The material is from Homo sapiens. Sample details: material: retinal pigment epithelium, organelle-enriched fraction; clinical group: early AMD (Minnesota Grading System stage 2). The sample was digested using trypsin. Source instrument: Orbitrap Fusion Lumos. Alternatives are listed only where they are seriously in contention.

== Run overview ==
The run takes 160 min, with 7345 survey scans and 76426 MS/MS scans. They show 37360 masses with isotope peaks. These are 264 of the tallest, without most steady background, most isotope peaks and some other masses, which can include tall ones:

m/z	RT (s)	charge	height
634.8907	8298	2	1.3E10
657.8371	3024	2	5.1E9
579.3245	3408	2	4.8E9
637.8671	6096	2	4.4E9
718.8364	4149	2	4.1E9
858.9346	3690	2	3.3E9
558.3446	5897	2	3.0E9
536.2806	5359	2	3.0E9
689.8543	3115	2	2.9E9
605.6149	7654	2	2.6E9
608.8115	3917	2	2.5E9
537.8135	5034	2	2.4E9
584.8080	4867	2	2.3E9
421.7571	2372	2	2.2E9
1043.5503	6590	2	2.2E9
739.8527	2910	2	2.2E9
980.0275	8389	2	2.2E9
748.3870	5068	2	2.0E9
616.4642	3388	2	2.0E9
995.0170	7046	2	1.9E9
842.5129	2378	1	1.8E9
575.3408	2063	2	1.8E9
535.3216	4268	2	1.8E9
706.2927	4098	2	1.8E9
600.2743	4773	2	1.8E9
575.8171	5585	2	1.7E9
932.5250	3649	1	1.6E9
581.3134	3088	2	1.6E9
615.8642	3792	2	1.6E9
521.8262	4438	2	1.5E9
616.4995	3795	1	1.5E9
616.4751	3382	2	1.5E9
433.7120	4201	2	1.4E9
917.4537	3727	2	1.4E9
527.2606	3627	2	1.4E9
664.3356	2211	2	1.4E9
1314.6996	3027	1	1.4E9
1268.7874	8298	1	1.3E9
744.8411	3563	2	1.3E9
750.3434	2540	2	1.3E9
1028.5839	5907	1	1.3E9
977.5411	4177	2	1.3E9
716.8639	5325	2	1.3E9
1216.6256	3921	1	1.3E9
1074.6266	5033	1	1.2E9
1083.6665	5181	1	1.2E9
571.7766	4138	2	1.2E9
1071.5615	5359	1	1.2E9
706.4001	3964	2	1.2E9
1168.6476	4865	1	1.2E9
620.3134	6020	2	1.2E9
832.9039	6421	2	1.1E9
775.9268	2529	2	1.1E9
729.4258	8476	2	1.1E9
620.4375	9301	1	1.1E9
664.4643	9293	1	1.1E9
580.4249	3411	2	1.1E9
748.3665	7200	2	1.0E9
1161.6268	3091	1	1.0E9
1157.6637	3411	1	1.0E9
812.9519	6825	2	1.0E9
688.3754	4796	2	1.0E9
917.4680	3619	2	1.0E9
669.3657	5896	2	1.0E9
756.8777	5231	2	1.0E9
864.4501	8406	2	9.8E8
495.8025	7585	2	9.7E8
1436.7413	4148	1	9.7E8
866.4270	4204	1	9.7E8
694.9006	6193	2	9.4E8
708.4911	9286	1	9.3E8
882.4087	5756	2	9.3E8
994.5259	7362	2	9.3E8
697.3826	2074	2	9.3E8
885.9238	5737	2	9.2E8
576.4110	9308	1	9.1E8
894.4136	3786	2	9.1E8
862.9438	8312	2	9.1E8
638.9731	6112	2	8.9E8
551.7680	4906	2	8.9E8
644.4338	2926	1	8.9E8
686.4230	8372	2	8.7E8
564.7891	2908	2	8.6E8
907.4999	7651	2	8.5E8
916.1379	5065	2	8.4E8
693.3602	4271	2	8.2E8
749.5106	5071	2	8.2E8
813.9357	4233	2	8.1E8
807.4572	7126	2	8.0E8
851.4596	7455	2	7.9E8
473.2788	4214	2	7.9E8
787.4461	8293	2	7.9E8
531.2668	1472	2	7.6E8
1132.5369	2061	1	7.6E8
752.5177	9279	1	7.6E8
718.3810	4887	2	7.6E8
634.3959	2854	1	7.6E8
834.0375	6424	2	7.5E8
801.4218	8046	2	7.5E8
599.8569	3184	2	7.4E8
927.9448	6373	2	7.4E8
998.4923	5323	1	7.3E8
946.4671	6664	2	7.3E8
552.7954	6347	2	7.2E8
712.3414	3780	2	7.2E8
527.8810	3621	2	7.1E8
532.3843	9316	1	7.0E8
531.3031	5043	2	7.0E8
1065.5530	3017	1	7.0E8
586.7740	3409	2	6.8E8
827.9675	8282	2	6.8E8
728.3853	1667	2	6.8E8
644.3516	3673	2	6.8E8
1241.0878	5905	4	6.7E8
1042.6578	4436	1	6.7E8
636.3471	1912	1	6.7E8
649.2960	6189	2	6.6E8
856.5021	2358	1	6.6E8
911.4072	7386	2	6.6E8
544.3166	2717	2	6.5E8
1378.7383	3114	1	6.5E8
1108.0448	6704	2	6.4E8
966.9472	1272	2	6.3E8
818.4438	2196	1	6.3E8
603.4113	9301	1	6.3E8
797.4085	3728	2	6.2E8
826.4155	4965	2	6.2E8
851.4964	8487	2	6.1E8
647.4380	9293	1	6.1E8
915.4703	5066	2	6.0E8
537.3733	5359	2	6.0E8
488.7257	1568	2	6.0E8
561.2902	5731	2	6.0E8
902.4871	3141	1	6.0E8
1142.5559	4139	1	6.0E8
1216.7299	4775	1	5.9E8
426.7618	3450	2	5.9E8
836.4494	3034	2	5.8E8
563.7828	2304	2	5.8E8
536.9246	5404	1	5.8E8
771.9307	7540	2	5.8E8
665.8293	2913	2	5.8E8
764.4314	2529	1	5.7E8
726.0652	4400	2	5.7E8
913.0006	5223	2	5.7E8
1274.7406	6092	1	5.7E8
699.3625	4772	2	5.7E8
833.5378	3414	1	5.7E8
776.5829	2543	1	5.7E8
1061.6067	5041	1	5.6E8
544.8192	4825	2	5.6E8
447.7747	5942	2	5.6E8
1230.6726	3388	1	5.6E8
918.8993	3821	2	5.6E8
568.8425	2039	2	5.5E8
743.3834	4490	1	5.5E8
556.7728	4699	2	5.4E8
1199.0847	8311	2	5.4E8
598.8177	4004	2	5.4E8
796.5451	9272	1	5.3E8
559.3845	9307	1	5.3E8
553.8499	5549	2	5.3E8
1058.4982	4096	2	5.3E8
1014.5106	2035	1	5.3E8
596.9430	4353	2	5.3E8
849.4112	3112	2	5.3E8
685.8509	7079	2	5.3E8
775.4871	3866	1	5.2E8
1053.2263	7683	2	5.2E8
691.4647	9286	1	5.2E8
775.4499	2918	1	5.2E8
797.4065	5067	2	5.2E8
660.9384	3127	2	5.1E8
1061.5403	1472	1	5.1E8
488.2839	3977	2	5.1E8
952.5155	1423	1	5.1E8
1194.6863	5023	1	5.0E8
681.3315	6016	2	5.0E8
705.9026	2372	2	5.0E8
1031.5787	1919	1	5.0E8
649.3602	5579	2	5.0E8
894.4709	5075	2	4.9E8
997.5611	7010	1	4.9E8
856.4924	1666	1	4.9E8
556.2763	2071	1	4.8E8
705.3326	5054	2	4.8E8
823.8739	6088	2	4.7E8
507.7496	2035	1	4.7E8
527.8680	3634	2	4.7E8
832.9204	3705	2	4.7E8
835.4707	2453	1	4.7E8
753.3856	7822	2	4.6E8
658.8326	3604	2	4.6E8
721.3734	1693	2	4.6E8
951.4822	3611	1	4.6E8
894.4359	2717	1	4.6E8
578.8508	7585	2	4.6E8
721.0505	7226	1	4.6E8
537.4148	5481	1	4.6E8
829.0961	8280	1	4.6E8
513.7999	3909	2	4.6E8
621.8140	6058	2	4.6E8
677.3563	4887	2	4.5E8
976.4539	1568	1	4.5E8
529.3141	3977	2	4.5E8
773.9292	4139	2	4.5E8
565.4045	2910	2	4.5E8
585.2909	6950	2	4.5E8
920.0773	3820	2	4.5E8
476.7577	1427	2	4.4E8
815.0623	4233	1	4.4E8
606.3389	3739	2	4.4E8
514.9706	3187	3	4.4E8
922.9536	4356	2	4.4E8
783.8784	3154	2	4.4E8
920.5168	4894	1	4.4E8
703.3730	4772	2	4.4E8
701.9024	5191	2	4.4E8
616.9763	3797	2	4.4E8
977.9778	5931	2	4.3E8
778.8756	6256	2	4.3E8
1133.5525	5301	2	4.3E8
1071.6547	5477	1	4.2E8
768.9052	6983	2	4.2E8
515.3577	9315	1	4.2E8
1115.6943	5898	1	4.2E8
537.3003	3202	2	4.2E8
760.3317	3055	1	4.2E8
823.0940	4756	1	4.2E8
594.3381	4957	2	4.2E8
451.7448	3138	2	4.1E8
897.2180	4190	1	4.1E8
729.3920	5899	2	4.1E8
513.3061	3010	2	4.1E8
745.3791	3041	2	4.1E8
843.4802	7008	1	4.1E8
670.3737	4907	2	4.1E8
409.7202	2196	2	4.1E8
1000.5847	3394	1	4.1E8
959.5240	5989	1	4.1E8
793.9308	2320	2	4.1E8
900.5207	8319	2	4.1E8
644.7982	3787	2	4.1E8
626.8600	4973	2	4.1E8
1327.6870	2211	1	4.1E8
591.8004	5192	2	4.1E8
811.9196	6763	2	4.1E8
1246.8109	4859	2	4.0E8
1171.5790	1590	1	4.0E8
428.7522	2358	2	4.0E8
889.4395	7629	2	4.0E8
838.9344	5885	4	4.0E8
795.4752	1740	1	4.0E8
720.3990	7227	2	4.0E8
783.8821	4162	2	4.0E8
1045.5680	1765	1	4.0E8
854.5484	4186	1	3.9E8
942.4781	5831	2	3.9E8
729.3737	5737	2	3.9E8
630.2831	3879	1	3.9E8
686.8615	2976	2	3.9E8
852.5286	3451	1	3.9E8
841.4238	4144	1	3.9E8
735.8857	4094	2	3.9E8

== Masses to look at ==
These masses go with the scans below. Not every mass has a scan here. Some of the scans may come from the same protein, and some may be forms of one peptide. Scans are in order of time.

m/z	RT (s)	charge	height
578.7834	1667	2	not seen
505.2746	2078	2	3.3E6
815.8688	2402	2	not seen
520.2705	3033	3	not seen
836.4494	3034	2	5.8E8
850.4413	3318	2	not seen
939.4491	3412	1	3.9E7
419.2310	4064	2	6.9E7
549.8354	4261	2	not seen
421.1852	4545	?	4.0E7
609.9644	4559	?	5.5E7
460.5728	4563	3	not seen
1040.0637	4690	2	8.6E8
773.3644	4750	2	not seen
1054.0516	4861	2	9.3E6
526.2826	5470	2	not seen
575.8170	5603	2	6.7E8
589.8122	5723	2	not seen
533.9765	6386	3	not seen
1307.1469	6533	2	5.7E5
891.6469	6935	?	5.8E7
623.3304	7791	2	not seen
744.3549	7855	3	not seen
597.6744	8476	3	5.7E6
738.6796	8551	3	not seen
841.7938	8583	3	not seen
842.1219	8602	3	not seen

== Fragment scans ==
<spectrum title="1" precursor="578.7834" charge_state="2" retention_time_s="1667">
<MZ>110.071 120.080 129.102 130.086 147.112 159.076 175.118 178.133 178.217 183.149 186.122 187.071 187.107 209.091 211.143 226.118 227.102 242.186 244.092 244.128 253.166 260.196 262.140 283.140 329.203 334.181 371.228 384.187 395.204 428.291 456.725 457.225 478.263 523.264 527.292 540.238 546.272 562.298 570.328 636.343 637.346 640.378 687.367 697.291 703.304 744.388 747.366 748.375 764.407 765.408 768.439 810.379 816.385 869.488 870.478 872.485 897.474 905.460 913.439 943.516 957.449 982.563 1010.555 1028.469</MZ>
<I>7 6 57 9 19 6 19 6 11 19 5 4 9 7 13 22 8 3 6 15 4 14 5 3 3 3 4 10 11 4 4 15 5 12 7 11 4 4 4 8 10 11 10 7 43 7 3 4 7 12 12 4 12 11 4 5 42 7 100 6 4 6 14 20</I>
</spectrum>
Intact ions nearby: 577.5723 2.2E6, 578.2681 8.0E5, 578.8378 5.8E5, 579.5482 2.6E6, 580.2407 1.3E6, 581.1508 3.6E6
Rank 1: KDPIYSYDR
Reliability: 99%
Protein: Retinal-specific phospholipid-transporting ATPase ABCA4 (ABCA4, P78363)
Peak labels:
y1+ 175.118
b2-H2O+ 226.118
b2-NH3+ 227.102
b2+ 244.128
y7++ 457.225
y4+ 540.238
y5+ 703.304
y6+ 816.385
y7+ 913.439
y8+ 1028.469
Probably co-isolated: DAGM[Oxidation]QLQGYR [z=2] - b2+ 187.071, b3+ 244.092, y3+ 395.204, y4+ 523.264, y5+ 636.343, y6+ 764.407

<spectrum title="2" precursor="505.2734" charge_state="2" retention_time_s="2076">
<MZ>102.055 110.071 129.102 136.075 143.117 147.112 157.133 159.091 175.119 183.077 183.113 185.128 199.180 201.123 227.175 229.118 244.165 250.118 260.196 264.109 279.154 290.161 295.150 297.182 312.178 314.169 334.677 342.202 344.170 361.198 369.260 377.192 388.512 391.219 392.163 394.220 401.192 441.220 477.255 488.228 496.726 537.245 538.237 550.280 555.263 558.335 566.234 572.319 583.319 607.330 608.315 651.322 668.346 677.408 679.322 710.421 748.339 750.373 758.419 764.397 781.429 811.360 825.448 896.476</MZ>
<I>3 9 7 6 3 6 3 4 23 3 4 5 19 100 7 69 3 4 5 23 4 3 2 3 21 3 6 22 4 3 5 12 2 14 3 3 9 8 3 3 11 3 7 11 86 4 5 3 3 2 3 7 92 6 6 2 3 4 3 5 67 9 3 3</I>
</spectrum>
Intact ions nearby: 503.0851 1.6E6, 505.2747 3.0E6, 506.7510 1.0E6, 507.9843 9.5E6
Rank 1: DLLINEHR
Reliability: 90%
Peak labels:
Imm-E 102.055
Imm-H 110.071
y1+ 175.119
int. LL-CO 199.180
a2+ 201.123
int. LL 227.175
b2+ 229.118
y2-NH3+ 295.150
y2+ 312.178
y5++ 334.677
b3+ 342.202
y6++ 391.219
y3+ 441.220
y4-NH3+ 538.237
y4+ 555.263
y5-NH3+ 651.322
y5+ 668.346
y6-NH3+ 764.397
y6+ 781.429

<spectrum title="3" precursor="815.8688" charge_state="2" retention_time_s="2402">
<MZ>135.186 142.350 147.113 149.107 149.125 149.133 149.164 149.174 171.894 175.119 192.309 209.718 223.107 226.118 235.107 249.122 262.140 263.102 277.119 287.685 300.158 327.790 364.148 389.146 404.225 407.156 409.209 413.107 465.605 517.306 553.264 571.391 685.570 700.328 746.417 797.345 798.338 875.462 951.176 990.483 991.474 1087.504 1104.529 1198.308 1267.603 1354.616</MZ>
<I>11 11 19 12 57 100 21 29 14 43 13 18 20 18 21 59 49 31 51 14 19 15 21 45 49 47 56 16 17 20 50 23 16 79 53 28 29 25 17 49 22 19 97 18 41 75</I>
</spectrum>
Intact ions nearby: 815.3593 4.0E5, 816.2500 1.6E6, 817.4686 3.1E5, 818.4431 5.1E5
Rank 1: FESYNDETQLTQR
Reliability: 99%
Protein: Retinal-specific phospholipid-transporting ATPase ABCA4 (ABCA4, P78363)
Peak labels:
y1+ 175.119
a2+ 249.122
b2+ 277.119
b3+ 364.148
y3+ 404.225
y4+ 517.306
y6+ 746.417
y7+ 875.462
y8+ 990.483
y9-NH3+ 1087.504
y9+ 1104.529
y10+ 1267.603
y11+ 1354.616

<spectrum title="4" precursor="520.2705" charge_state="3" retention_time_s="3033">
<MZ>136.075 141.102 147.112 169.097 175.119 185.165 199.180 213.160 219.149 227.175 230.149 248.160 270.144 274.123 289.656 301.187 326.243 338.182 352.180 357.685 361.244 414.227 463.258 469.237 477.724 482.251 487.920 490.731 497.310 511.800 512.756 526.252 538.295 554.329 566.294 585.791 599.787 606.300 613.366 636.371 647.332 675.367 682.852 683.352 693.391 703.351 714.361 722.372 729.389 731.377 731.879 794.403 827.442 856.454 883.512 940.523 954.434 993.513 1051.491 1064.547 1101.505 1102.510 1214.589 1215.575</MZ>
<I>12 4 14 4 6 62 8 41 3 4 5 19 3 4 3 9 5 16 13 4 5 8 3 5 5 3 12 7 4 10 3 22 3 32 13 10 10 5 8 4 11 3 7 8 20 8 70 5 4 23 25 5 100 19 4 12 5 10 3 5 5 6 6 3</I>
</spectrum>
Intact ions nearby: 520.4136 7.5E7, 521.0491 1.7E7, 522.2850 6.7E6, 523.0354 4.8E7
Rank 1: PPATQAHYGGAFLTK
Reliability: 99%
Protein: Retinol dehydrogenase 5 (RDH5, Q92781)
Peak labels:
Imm-Y 136.075
y1+ 147.112
y2-H2O+ 230.149
y2+ 248.160
int. PAT 270.144
b7++ 352.180
y3+ 361.244
int. PATQA 469.237
y14+++ 487.920
b10++ 490.731
b11++ 526.252
a6+ 538.295
b6+ 566.294
b12++ 599.787
int. PATQAH 606.300
y6+ 636.371
y12++ 647.332
y13++ 682.852
y13++ 13C 683.352
y7+ 693.391
b7+ 703.351
y14-H2O++ 722.372
y14++ 731.377
y14++ 13C 731.879
y8+ 856.454
y9+ 993.513
b11+ 1051.491
y10+ 1064.547

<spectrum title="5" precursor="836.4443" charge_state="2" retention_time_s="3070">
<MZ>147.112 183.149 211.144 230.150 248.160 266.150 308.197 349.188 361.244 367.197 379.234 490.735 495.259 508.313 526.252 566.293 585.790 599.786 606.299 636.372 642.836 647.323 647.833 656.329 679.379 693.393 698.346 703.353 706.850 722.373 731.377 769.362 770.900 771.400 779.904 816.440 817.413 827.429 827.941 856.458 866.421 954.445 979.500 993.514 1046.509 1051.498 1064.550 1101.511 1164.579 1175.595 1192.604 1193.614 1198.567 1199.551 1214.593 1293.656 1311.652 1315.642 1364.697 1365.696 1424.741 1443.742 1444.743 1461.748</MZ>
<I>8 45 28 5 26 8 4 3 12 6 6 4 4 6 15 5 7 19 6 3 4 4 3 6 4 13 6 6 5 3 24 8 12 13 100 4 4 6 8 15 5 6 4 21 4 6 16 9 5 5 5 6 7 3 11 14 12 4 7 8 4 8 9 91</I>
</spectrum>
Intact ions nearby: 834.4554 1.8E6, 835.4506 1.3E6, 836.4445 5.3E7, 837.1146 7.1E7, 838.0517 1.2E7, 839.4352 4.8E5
Compared with scan 4, this peptide measures about 113.08 Da heavier. Shared peaks include that scan's y2+, y3+, y6+, y7+, y8+, y9+, y10+ and y14++. Shifted by that mass, divided by the ion's charge: scan 4's b6+ to 679.379 (b7+ here), b7+ to 816.440 (b8+ here), b11+ to 1164.579 (b12+ here), b12++ to 656.329 (b13++ here).
Rank 1: LPPATQAHYGGAFLTK
Reliability: 99%
Protein: Retinol dehydrogenase 5 (RDH5, Q92781)
Peak labels:
y1+ 147.112
a2+ 183.149
b2+ 211.144
y2-H2O+ 230.150
y2+ 248.160
int. PPA 266.150
b3+ 308.197
y3+ 361.244
int. PPAT 367.197
b4+ 379.234
int. PPATQ 495.259
y4+ 508.313
int. PPATQA 566.293
int. PATQAH 606.299
y6+ 636.372
b13++ 656.329
b7+ 679.379
y7+ 693.393
y14-H2O++ 722.373
y14++ 731.377
y15-H2O++ 770.900
y15-H2O++ 13C 771.400
y15++ 779.904
b8+ 816.440
precursor-NH3++ 827.941
y8+ 856.458
b9+ 979.500
y9+ 993.514
y10+ 1064.550
b12+ 1164.579
y11-NH3+ 1175.595
y11+ 1192.604
y11+ 13C 1193.614
y12+ 1293.656
b13+ 1311.652
y13+ 1364.697
y13+ 13C 1365.696
b14+ 1424.741
y14-H2O+ 1443.742
y14-H2O+ 13C 1444.743
y14+ 1461.748

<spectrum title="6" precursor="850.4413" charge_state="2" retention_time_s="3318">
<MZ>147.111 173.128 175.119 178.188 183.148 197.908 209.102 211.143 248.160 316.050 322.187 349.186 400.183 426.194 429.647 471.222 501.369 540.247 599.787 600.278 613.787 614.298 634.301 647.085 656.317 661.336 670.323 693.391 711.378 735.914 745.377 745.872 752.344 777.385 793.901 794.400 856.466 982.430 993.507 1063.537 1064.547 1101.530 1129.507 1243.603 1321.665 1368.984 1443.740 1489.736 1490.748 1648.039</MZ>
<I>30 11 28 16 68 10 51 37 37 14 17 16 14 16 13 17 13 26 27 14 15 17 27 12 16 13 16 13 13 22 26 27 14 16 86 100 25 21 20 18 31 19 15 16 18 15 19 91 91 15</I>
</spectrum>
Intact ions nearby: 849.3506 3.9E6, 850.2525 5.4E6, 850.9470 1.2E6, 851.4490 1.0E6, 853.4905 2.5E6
Compared with scan 5, the neutral mass is about 27.99 Da heavier. Recurring here: that scan's b2+, y1+, y2+, y7+, y8+, y9+ and y10+. Shifted by that mass, divided by the ion's charge: that scan's b13++ to 670.323, y12+ to 1321.665, y14+ to 1489.736, y14++ to 745.377, y15++ to 793.901.
Rank 1: LPPAT[Formyl]QAHYGGAFLTK
Reliability: 85%
Protein: Retinol dehydrogenase 5 (RDH5, Q92781)
Peak labels:
y1+ 147.111
a2+ 183.148
b2+ 211.143
y2+ 248.160
int. AT[Formyl]QA 400.183
int. PAT[Formyl]Q 426.194
y12++ 661.336
b13++ 670.323
y7+ 693.391
y14++ 745.377
b15++ 777.385
y15++ 793.901
y15++ 13C 794.400
y8+ 856.466
y9+ 993.507
y10+ 1064.547
y12+ 1321.665
y14+ 1489.736
y14+ 13C 1490.748

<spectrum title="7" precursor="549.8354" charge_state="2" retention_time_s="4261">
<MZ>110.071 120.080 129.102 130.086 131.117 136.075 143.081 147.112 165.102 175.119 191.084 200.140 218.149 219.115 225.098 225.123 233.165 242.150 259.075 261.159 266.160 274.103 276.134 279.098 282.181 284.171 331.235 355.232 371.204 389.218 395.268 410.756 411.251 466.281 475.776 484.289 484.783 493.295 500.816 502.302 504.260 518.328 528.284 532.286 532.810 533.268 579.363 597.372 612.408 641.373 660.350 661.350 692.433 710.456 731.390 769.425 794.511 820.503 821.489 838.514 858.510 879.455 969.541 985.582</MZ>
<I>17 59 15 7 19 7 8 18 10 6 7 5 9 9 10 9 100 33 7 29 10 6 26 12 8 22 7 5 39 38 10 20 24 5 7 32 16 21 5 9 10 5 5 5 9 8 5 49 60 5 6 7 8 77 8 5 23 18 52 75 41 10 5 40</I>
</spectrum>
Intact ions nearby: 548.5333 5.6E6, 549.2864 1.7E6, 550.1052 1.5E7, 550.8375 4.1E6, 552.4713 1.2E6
Rank 1: IFQLLLSHK
Reliability: 99%
Protein: Retinal-specific phospholipid-transporting ATPase ABCA4 (ABCA4, P78363)
Peak labels:
Imm-H 110.071
Imm-F 120.080
y1-H2O+ 129.102
y1-NH3+ 130.086
y1+ 147.112
int. SH 225.098
a2+ 233.165
int. QL 242.150
b2+ 261.159
y2-H2O+ 266.160
int. FQ 276.134
y2+ 284.171
int. QLL 355.232
y3+ 371.204
b3+ 389.218
y7-H2O++ 410.756
y7-NH3++ 411.251
y4-H2O+ 466.281
y4+ 484.289
y8-NH3++ 484.783
y8++ 493.295
b4+ 502.302
y5-H2O+ 579.363
y5+ 597.372
y6+ 710.456
y7-H2O+ 820.503
y7-NH3+ 821.489
y7+ 838.514
y8+ 985.582

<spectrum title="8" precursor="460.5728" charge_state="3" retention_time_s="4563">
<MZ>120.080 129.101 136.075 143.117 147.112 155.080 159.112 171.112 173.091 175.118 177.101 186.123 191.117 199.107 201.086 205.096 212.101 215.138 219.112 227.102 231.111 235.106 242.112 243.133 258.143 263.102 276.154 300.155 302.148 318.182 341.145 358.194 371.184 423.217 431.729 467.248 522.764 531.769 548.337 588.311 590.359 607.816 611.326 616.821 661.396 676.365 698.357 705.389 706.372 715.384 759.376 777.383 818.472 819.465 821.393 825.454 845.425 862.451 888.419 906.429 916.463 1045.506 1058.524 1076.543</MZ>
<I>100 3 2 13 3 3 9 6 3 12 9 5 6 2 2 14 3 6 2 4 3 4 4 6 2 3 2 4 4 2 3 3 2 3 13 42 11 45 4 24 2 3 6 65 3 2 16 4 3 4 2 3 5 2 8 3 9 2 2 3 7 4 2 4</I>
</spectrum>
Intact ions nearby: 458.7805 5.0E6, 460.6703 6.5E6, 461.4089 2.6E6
Rank 1: FGLEAFSD[Dehydrated]SLRR
Reliability: 65%
Not ruled out: FGLEAFSDS[Dehydrated]LRR (confidence 20%)
Protein: Retinol dehydrogenase 5 (RDH5, Q92781)
Peak labels under the best match:
Imm-F 120.080
int. GL-CO 143.117
int. GL 171.112
int. EA-CO 173.091
y1+ 175.118
a2+ 177.101
int. AF-CO 191.117
int. EA 201.086
b2+ 205.096
int. LE-CO 215.138
int. AF 219.112
int. FS 235.106
int. LE 243.133
int. GLE 300.155
b3+ 318.182
y6++ 358.194
y7-NH3++ 423.217
y7++ 431.729
y8++ 467.248
y9-H2O++ 522.764
y9++ 531.769
y10++ 588.311
y11-H2O++ 607.816
y5-NH3+ 611.326
y11++ 616.821
y6-NH3+ 698.357
y6+ 715.384
y7-NH3+ 845.425
y7+ 862.451
y8-NH3+ 916.463
y9-NH3+ 1045.506

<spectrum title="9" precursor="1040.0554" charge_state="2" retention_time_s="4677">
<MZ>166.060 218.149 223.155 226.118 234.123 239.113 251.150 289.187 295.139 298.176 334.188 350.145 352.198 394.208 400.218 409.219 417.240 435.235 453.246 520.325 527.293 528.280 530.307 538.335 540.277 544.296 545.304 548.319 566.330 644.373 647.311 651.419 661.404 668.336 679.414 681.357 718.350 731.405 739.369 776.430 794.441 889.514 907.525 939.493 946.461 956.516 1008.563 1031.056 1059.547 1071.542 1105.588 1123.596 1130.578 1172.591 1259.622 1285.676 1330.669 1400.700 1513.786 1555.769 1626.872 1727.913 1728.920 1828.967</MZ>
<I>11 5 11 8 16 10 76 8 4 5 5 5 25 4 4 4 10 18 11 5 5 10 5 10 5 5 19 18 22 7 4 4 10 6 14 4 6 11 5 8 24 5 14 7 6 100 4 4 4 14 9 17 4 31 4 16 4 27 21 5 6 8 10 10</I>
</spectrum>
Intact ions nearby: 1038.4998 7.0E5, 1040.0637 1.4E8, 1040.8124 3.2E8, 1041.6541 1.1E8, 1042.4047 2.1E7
Rank 1: LHTTLLDITDPQSVQQAAK
Reliability: 99%
Protein: Retinol dehydrogenase 5 (RDH5, Q92781)
Peak labels:
y2+ 218.149
a2+ 223.155
int. PQ 226.118
int. HT 239.113
b2+ 251.150
y3+ 289.187
b3-H2O+ 334.188
b3+ 352.198
y4-NH3+ 400.218
b4-H2O+ 435.235
b4+ 453.246
y5-NH3+ 528.280
a5+ 538.335
int. PQSVQ 540.277
y5+ 545.304
b5-H2O+ 548.319
b5+ 566.330
y6+ 644.373
a6+ 651.419
b6-H2O+ 661.404
int. PQSVQQ 668.336
b6+ 679.414
y7+ 731.405
b7-H2O+ 776.430
b7+ 794.441
b8-H2O+ 889.514
b8+ 907.525
y9-NH3+ 939.493
y9+ 956.516
b9+ 1008.563
precursor-H2O++ 1031.056
y10+ 1071.542
b10-H2O+ 1105.588
b10+ 1123.596
y11+ 1172.591
y12+ 1285.676
y13+ 1400.700
y14+ 1513.786
y15+ 1626.872
y16+ 1727.913
y16+ 13C 1728.920
y17+ 1828.967

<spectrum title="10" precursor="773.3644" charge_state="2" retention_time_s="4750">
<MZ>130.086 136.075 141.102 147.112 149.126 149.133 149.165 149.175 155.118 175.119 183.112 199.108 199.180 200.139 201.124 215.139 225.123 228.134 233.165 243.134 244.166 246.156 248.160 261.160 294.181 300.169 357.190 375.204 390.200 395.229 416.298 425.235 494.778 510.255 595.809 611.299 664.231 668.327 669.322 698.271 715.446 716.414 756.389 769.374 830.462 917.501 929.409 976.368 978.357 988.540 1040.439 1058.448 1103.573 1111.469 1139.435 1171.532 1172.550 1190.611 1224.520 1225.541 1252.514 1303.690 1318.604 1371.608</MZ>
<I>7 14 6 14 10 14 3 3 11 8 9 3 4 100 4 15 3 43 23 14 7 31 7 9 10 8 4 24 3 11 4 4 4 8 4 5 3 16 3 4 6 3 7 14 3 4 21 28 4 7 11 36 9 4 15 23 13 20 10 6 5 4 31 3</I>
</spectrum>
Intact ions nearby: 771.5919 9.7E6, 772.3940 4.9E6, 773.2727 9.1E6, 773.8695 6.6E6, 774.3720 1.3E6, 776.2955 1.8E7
Rank 1: NIFIEC[Carbamidomethyl]TGTDFTK
Reliability: 99%
Protein: Phenylalanine--tRNA ligase beta subunit (FARSB, Q9NSD9)
Peak labels:
y1-NH3+ 130.086
y1+ 147.112
a2+ 200.139
int. IE-CO 215.139
int. IE-H2O 225.123
b2+ 228.134
int. IF-CO 233.165
int. IE 243.134
y2+ 248.160
int. IF 261.160
b3-H2O+ 357.190
b3+ 375.204
int. FIE 390.200
y3+ 395.229
y4+ 510.255
y5+ 611.299
y6+ 668.327
y7+ 769.374
y8+ 929.409
y9-H2O+ 1040.439
y9+ 1058.448
y10+ 1171.532
y11+ 1318.604

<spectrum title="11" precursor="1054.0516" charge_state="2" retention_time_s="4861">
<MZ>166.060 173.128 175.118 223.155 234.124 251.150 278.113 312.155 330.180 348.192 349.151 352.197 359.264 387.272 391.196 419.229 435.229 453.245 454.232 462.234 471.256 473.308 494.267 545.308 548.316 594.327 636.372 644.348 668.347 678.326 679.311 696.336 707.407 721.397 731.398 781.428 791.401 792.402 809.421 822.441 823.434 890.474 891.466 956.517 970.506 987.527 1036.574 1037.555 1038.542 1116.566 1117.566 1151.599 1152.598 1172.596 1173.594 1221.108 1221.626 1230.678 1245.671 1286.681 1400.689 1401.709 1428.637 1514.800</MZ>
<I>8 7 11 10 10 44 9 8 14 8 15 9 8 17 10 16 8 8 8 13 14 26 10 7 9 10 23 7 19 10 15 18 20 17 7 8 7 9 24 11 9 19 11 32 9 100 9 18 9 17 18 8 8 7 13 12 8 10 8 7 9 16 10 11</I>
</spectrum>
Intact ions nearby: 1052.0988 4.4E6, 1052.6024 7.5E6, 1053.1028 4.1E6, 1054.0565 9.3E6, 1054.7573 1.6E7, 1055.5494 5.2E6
Against scan 9, the neutral mass is about 27.99 Da heavier. Shared peaks include that scan's b2+, b3+, y5+, y7+, y9+, y11+ and y13+. Moved by the same mass: that scan's b5+ to 594.327, b6+ to 707.407, b7+ to 822.441, b9+ to 1036.574, b10+ to 1151.599.
Rank 1: LHTT[Formyl]LLDITDPQSVQQAAK
Reliability: 50%
Protein: Retinol dehydrogenase 5 (RDH5, Q92781), if the peptide is right
Peak labels:
a2+ 223.155
b2+ 251.150
b3+ 352.197
y5+ 545.308
b5+ 594.327
b6+ 707.407
y7+ 731.398
b7+ 822.441
y9+ 956.517
b9+ 1036.574
b10+ 1151.599
b10+ 13C 1152.598
y11+ 1172.596
y13+ 1400.689

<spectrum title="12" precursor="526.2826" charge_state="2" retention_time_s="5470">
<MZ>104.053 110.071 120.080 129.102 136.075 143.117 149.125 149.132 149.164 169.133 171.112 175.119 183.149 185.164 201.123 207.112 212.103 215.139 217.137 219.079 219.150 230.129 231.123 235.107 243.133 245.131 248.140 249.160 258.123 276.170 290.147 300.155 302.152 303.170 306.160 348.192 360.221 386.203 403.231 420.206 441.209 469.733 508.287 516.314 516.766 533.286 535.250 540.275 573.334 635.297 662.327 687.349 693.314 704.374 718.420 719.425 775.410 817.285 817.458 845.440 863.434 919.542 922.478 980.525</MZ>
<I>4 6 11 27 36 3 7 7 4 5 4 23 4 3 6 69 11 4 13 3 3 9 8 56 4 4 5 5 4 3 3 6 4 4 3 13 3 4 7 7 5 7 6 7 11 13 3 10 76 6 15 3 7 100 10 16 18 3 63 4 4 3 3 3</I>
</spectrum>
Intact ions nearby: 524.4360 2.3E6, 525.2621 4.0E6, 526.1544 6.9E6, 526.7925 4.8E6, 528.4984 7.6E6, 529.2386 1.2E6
Rank 1: AYIMGLLDR
Reliability: 99%
Protein: Striatin-interacting protein 2 (STRIP2, Q9ULQ0)
Peak labels:
Imm-M 104.053
Imm-Y 136.075
int. GL-CO 143.117
int. GL 171.112
y1+ 175.119
a2+ 207.112
int. IM-CO 217.137
b2+ 235.107
int. IM 245.131
y2+ 290.147
int. IMG 302.152
b3+ 348.192
y3-NH3+ 386.203
y3+ 403.231
y4+ 516.314
y5+ 573.334
y6-NH3+ 687.349
y6+ 704.374
y7+ 817.458
y8+ 980.525

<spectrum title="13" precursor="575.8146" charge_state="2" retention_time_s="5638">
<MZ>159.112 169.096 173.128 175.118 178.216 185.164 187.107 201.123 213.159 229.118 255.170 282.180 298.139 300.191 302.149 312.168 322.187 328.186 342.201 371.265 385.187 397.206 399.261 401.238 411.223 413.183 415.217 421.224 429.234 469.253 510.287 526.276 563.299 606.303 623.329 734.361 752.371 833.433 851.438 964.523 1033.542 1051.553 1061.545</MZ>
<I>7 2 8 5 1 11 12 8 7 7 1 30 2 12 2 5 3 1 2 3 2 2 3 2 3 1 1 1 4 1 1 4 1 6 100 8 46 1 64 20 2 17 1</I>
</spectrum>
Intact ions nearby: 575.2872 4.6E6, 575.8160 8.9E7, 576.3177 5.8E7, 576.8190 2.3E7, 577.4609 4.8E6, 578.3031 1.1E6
Rank 1: VSIVEPGFFR
Reliability: 99%
Protein: Retinol dehydrogenase 5 (RDH5, Q92781)
Peak labels:
a2+ 159.112
b2-H2O+ 169.096
int. SI-CO 173.128
y1+ 175.118
int. IV-CO 185.164
b2+ 187.107
int. SI 201.123
int. IV 213.159
int. VE 229.118
b3-H2O+ 282.180
b3+ 300.191
int. PGF 302.149
y5++ 312.168
y2+ 322.187
int. IVE 342.201
a4+ 371.265
b4+ 399.261
int. SIVE 429.234
y3+ 469.253
b5-H2O+ 510.287
y4+ 526.276
y5-NH3+ 606.303
y5+ 623.329
y6-H2O+ 734.361
y6+ 752.371
y7-H2O+ 833.433
y7+ 851.438
y8+ 964.523
y9-H2O+ 1033.542
y9+ 1051.553

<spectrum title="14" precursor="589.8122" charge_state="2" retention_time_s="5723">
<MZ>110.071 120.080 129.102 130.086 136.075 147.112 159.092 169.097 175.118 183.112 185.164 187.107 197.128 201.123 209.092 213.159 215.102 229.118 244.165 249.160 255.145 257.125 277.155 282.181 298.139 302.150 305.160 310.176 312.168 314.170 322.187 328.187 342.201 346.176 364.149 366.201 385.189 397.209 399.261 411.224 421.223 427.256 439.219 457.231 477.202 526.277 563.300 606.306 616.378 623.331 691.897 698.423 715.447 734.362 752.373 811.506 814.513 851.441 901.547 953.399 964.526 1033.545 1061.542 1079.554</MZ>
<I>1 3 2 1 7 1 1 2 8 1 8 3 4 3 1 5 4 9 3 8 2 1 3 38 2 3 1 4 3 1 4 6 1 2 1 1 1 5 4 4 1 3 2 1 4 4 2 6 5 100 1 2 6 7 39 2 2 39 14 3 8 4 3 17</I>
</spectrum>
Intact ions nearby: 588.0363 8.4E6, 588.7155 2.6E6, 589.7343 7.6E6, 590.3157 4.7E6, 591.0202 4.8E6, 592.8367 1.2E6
Relative to scan 13, the neutral mass is about 28.00 Da heavier. Shared peaks include scan 13's y1+, y2+, y4+, y5+, y5++, y6+, y7+ and y8+. Moved by the same mass: that scan's b2+ to 215.102, b3+ to 328.187, b4+ to 427.256, y9+ to 1079.554.
Rank 1: VS[Formyl]IVEPGFFR
Reliability: 90%
Protein: Retinol dehydrogenase 5 (RDH5, Q92781)
Peak labels:
Imm-F 120.080
y1+ 175.118
int. IV-CO 185.164
a2+ 187.107
int. S[Formyl]I-CO 201.123
int. IV 213.159
b2+ 215.102
int. S[Formyl]I 229.118
int. PGF 302.150
y2-NH3+ 305.160
b3-H2O+ 310.176
y5++ 312.168
y2+ 322.187
b3+ 328.187
int. IVE 342.201
a4+ 399.261
b4+ 427.256
int. S[Formyl]IVE 457.231
y4+ 526.277
y5-NH3+ 606.306
y5+ 623.331
y6-H2O+ 734.362
y6+ 752.373
y7+ 851.441
y8+ 964.526
y9-H2O+ 1061.542
y9+ 1079.554

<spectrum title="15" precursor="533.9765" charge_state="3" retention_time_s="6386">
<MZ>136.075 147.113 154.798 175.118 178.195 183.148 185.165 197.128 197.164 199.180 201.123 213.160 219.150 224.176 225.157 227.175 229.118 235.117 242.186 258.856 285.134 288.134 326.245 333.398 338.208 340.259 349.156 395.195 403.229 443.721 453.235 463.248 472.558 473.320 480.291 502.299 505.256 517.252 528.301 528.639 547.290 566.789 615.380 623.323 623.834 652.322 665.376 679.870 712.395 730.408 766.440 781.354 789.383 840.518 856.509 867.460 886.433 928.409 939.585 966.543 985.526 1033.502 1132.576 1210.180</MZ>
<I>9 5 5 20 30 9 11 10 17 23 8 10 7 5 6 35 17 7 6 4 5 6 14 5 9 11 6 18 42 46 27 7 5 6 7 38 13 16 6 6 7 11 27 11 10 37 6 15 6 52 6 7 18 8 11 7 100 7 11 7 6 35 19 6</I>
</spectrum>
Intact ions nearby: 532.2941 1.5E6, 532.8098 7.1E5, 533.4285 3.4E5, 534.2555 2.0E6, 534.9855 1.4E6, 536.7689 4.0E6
Rank 1: KLLIVFPHFC[Carbamidomethyl]LGR
Reliability: 99%
Protein: Retinal-specific phospholipid-transporting ATPase ABCA4 (ABCA4, P78363)
Peak labels:
y1+ 175.118
b2-H2O+ 224.176
b2-NH3+ 225.157
b2+ 242.186
int. LIV 326.245
int. LLI 340.259
y6++ 395.195
y7++ 443.721
y4+ 505.256
y8++ 517.252
precursor-NH3+++ 528.301
precursor-NH3+++ 13C 528.639
y9++ 566.789
y10++ 623.323
y5+ 652.322
y11++ 679.870
y6+ 789.383
y7+ 886.433
y8+ 1033.502
y9+ 1132.576

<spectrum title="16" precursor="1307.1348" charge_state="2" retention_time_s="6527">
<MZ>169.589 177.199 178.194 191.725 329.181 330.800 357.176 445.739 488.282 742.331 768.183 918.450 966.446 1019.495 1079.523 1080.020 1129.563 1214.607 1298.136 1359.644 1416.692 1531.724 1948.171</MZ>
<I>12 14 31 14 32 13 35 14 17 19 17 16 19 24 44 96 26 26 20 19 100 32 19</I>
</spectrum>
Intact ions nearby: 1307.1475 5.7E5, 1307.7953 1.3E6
Rank 1: ADGIVPETWIDGPKDTSVEDALER
Reliability: 90%
Protein: Large ribosomal subunit protein uL24m (MRPL24, Q96A35)
Peak labels:
a4+ 329.181
b4+ 357.176
y4+ 488.282
y8+ 918.450
y9+ 1019.495
y19++ 1079.523
y19++ 13C 1080.020
precursor-H2O++ 1298.136
y13+ 1416.692
y14+ 1531.724

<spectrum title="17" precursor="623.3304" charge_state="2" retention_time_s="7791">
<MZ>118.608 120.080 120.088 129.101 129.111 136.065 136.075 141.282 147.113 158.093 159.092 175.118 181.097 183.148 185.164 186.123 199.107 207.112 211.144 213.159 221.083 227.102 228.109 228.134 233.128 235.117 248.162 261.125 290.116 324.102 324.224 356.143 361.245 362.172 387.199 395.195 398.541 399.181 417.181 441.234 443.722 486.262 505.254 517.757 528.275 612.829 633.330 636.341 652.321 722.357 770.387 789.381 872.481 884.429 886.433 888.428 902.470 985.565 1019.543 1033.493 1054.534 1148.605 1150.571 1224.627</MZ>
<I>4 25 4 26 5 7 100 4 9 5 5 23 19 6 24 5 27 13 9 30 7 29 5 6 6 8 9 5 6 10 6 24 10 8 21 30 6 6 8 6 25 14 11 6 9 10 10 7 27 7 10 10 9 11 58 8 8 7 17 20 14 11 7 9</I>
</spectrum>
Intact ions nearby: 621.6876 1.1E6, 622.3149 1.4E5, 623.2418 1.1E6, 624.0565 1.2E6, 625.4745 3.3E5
Against scan 15, the neutral mass is about 354.26 Da lighter. The peaks in common include that scan's y1+, y4+, y5+, y6+, y6++, y7+, y7++ and y8+.
Rank 1: IVFPHFC[Carbamidomethyl]LGR
Reliability: 99%
Protein: Retinal-specific phospholipid-transporting ATPase ABCA4 (ABCA4, P78363)
Peak labels:
Imm-F 120.080
y1-NH3+ 158.093
y1+ 175.118
a2+ 185.164
b2+ 213.159
y6++ 395.195
y7++ 443.722
y4+ 505.254
y5+ 652.321
y6+ 789.381
y7+ 886.433
y8+ 1033.493

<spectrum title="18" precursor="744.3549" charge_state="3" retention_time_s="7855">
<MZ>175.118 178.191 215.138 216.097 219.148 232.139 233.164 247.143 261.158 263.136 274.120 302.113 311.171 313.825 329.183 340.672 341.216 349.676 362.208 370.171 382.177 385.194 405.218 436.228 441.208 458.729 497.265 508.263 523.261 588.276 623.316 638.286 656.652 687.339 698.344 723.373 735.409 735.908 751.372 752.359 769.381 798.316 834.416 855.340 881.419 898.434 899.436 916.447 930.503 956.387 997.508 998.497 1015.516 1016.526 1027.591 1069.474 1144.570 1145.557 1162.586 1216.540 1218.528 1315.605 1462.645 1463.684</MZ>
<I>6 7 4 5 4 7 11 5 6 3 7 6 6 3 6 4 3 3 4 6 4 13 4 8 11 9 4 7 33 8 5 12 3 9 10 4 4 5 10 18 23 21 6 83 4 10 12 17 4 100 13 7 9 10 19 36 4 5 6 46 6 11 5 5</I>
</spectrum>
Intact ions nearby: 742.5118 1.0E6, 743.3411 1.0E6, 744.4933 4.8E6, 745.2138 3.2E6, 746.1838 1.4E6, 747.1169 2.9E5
Rank 1: QSLPASNAFVFITGC[Carbamidomethyl]DSGFGR
Reliability: 99%
Protein: Retinol dehydrogenase 5 (RDH5, Q92781)
Peak labels:
y1+ 175.118
int. IT 215.138
b2+ 216.097
int. FV-CO 219.148
y2+ 232.139
int. FI-CO 233.164
int. FV 247.143
int. FI 261.158
b3-H2O+ 311.171
b3+ 329.183
int. FIT 362.208
int. PASN 370.171
y4+ 436.228
int. PASNA 441.208
b5+ 497.265
y5+ 523.261
int. PASNAF 588.276
y6+ 638.286
b7+ 698.344
b8-H2O+ 751.372
b8-NH3+ 752.359
b8+ 769.381
y7+ 798.316
y8+ 855.340
b9-H2O+ 898.434
b9+ 916.447
y9+ 956.387
b10-H2O+ 997.508
b10-NH3+ 998.497
b10+ 1015.516
b10+ 13C 1016.526
y10+ 1069.474
b11-H2O+ 1144.570
b11-NH3+ 1145.557
b11+ 1162.586
y11+ 1216.540
y12+ 1315.605

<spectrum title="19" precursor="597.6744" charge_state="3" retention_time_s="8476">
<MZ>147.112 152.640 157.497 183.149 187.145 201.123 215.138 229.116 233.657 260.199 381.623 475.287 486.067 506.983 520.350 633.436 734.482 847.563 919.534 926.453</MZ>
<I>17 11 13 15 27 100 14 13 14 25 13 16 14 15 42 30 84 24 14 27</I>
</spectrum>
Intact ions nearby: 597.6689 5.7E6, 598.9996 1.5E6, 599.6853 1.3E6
Rank 1: DILKDEETLTLFLIK
Reliability: 99%
Protein: Retinal-specific phospholipid-transporting ATPase ABCA4 (ABCA4, P78363)
Peak labels:
y1+ 147.112
y3++ 187.145
a2+ 201.123
int. TL 215.138
b2+ 229.116
y2+ 260.199
y4+ 520.350
y5+ 633.436
y6+ 734.482
y7+ 847.563
b8-H2O+ 926.453

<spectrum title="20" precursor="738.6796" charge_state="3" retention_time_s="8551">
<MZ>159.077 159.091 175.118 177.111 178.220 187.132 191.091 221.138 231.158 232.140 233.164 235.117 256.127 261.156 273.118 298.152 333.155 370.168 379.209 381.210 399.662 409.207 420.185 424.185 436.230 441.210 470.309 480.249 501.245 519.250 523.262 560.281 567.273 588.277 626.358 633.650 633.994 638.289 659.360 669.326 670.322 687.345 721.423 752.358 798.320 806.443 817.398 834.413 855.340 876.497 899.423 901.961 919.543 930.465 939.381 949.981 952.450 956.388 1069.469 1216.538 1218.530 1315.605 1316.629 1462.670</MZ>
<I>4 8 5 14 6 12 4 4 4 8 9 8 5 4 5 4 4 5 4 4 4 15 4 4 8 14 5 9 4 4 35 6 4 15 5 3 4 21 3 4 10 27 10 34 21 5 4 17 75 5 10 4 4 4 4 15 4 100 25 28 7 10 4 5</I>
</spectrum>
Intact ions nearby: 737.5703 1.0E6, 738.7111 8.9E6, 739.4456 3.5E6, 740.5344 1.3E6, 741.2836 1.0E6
Compared with scan 18, this peptide measures about 17.03 Da lighter. Recurring here: scan 18's y5+, y6+, y7+, y8+, y9+, y10+, y11+ and y12+. Shifted by that mass: that scan's b5+ to 480.249, b8+ to 752.358, b9+ to 899.423.
Rank 1: [Gln->pyro-Glu]-QSLPASNAFVFITGC[Carbamidomethyl]DSGFGR
Reliability: 99%
Protein: Retinol dehydrogenase 5 (RDH5, Q92781)
Peak labels:
int. AS 159.077
y1+ 175.118
y2+ 232.140
int. PAS 256.127
int. ASN 273.118
int. NAF 333.155
int. PASN 370.168
y3+ 379.209
a4+ 381.210
y7++ 399.662
b4+ 409.207
int. SNAF 420.185
y4+ 436.230
int. PASNA 441.210
b5+ 480.249
y5+ 523.262
b6+ 567.273
int. PASNAF 588.277
y6+ 638.289
b8+ 752.358
y7+ 798.320
y8+ 855.340
b9+ 899.423
y9+ 956.388
y10+ 1069.469
y11+ 1216.538
y12+ 1315.605
y13+ 1462.670

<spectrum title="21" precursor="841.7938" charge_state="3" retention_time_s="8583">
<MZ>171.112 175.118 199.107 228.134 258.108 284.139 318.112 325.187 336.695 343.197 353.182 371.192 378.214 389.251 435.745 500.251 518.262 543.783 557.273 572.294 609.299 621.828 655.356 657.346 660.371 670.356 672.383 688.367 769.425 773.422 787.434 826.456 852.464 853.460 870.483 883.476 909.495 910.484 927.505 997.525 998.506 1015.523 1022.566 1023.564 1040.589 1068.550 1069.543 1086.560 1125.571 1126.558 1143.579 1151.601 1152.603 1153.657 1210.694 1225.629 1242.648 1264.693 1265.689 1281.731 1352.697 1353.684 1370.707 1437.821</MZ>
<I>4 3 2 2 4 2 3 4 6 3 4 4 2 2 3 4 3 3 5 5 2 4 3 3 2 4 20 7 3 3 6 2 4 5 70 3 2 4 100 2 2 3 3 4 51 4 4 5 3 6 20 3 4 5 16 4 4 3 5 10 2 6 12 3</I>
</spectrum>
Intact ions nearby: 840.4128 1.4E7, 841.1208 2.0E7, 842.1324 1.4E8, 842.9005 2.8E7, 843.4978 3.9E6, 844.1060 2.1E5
Rank 1: EAGLFGLVNNAGVAGIIGPTPWLTR
Reliability: 99%
Protein: Retinol dehydrogenase 5 (RDH5, Q92781)
Peak labels:
int. GL 171.112
y1+ 175.118
int. PT 199.107
int. AGV 228.134
b3+ 258.108
int. PW 284.139
y5++ 336.695
a4+ 343.197
b4-H2O+ 353.182
b4+ 371.192
y6-H2O++ 378.214
y3+ 389.251
y7++ 435.745
b5-H2O+ 500.251
b5+ 518.262
b6-H2O+ 557.273
y5-NH3+ 655.356
a7+ 660.371
b7-H2O+ 670.356
y5+ 672.383
b7+ 688.367
b8-H2O+ 769.425
b8+ 787.434
y7-NH3+ 853.460
y7+ 870.483
b9-H2O+ 883.476
y8-H2O+ 909.495
y8-NH3+ 910.484
y8+ 927.505
b10+ 1015.523
y9-NH3+ 1023.564
y9+ 1040.589
b11-H2O+ 1068.550
b11+ 1086.560
b12-H2O+ 1125.571
b12-NH3+ 1126.558
b12+ 1143.579
y11+ 1210.694
b13-NH3+ 1225.629
b13+ 1242.648
y12+ 1281.731
b15-H2O+ 1352.697
b15-NH3+ 1353.684
b15+ 1370.707
y14+ 1437.821

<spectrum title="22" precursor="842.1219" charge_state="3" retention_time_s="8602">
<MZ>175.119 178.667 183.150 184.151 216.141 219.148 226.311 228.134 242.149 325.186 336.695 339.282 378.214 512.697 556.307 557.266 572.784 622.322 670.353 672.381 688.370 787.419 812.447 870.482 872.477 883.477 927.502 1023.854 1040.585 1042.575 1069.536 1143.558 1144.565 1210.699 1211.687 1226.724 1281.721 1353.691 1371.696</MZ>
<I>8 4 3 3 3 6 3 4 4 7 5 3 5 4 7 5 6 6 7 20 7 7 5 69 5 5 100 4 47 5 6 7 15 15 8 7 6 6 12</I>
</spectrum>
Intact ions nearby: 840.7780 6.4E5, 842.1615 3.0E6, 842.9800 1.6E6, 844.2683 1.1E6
Relative to scan 21, the neutral mass is about 0.98 Da heavier. Shared peaks include scan 21's y1+, y5+, y5++, y7+, y8+, y9+, y11+ and y12+. Shifted by that mass: that scan's b12+ to 1144.565, b15+ to 1371.696.
Rank 1: EAGLFGLVNN[Deamidated]AGVAGIIGPTPWLTR
Reliability: 65%
Not ruled out: EAGLFGLVN[Deamidated]NAGVAGIIGPTPWLTR (confidence 20%)
Protein: Retinol dehydrogenase 5 (RDH5, Q92781)
Peak labels under the best match:
y1+ 175.119
int. AGV 228.134
int. AGL 242.149
y5++ 336.695
y6-H2O++ 378.214
b6-H2O+ 557.266
b7-H2O+ 670.353
y5+ 672.381
b7+ 688.370
y16++ 812.447
y7+ 870.482
b9-H2O+ 883.477
y8+ 927.502
y9+ 1040.585
b11-H2O+ 1069.536
b12+ 1144.565
y11+ 1210.699
y12+ 1281.721
b15-H2O+ 1353.691
b15+ 1371.696

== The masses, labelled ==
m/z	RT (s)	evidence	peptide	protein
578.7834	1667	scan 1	KDPIYSYDR	ABCA4
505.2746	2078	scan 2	DLLINEHR	-
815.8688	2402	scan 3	FESYNDETQLTQR	ABCA4
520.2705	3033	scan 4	PPATQAHYGGAFLTK	RDH5
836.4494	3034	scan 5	LPPATQAHYGGAFLTK	RDH5
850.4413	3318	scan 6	LPPAT[Formyl]QAHYGGAFLTK	RDH5
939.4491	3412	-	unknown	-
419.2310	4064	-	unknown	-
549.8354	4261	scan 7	IFQLLLSHK	ABCA4
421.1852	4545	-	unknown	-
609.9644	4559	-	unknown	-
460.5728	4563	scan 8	FGLEAFSD[Dehydrated]SLRR (site uncertain)	RDH5
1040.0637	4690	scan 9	LHTTLLDITDPQSVQQAAK	RDH5
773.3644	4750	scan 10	NIFIEC[Carbamidomethyl]TGTDFTK	FARSB
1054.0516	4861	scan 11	LHTT[Formyl]LLDITDPQSVQQAAK (uncertain)	RDH5, if the peptide is right
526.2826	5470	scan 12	AYIMGLLDR	STRIP2
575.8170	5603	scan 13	VSIVEPGFFR	RDH5
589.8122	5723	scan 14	VS[Formyl]IVEPGFFR	RDH5
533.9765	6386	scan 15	KLLIVFPHFC[Carbamidomethyl]LGR	ABCA4
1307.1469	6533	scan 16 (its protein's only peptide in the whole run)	ADGIVPETWIDGPKDTSVEDALER	MRPL24 (rests on one peptide)
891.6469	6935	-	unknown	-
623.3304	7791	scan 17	IVFPHFC[Carbamidomethyl]LGR	ABCA4
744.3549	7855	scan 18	QSLPASNAFVFITGC[Carbamidomethyl]DSGFGR	RDH5
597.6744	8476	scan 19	DILKDEETLTLFLIK	ABCA4
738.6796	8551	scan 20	[Gln->pyro-Glu]-QSLPASNAFVFITGC[Carbamidomethyl]DSGFGR	RDH5
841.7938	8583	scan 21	EAGLFGLVNNAGVAGIIGPTPWLTR	RDH5
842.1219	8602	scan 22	EAGLFGLVNN[Deamidated]AGVAGIIGPTPWLTR (site uncertain)	RDH5

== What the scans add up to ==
- Scans 1, 3, 7, 15, 17 and 19: 6 peptides of Retinal-specific phospholipid-transporting ATPase ABCA4 (ABCA4, P78363). These scans cover residues 155-169, 356-364, 525-537, 1831-1843 and 2218-2226 of its 2273 residues.
- Scans 4, 5, 6, 8, 9, 13, 14, 18, 20, 21 and 22: 7 peptides of Retinol dehydrogenase 5 (RDH5, Q92781). These scans cover residues 22-42, 76-94, 102-126, 180-191, 200-209 and 229-244 of its 318 residues. Scan 11 may belong here too.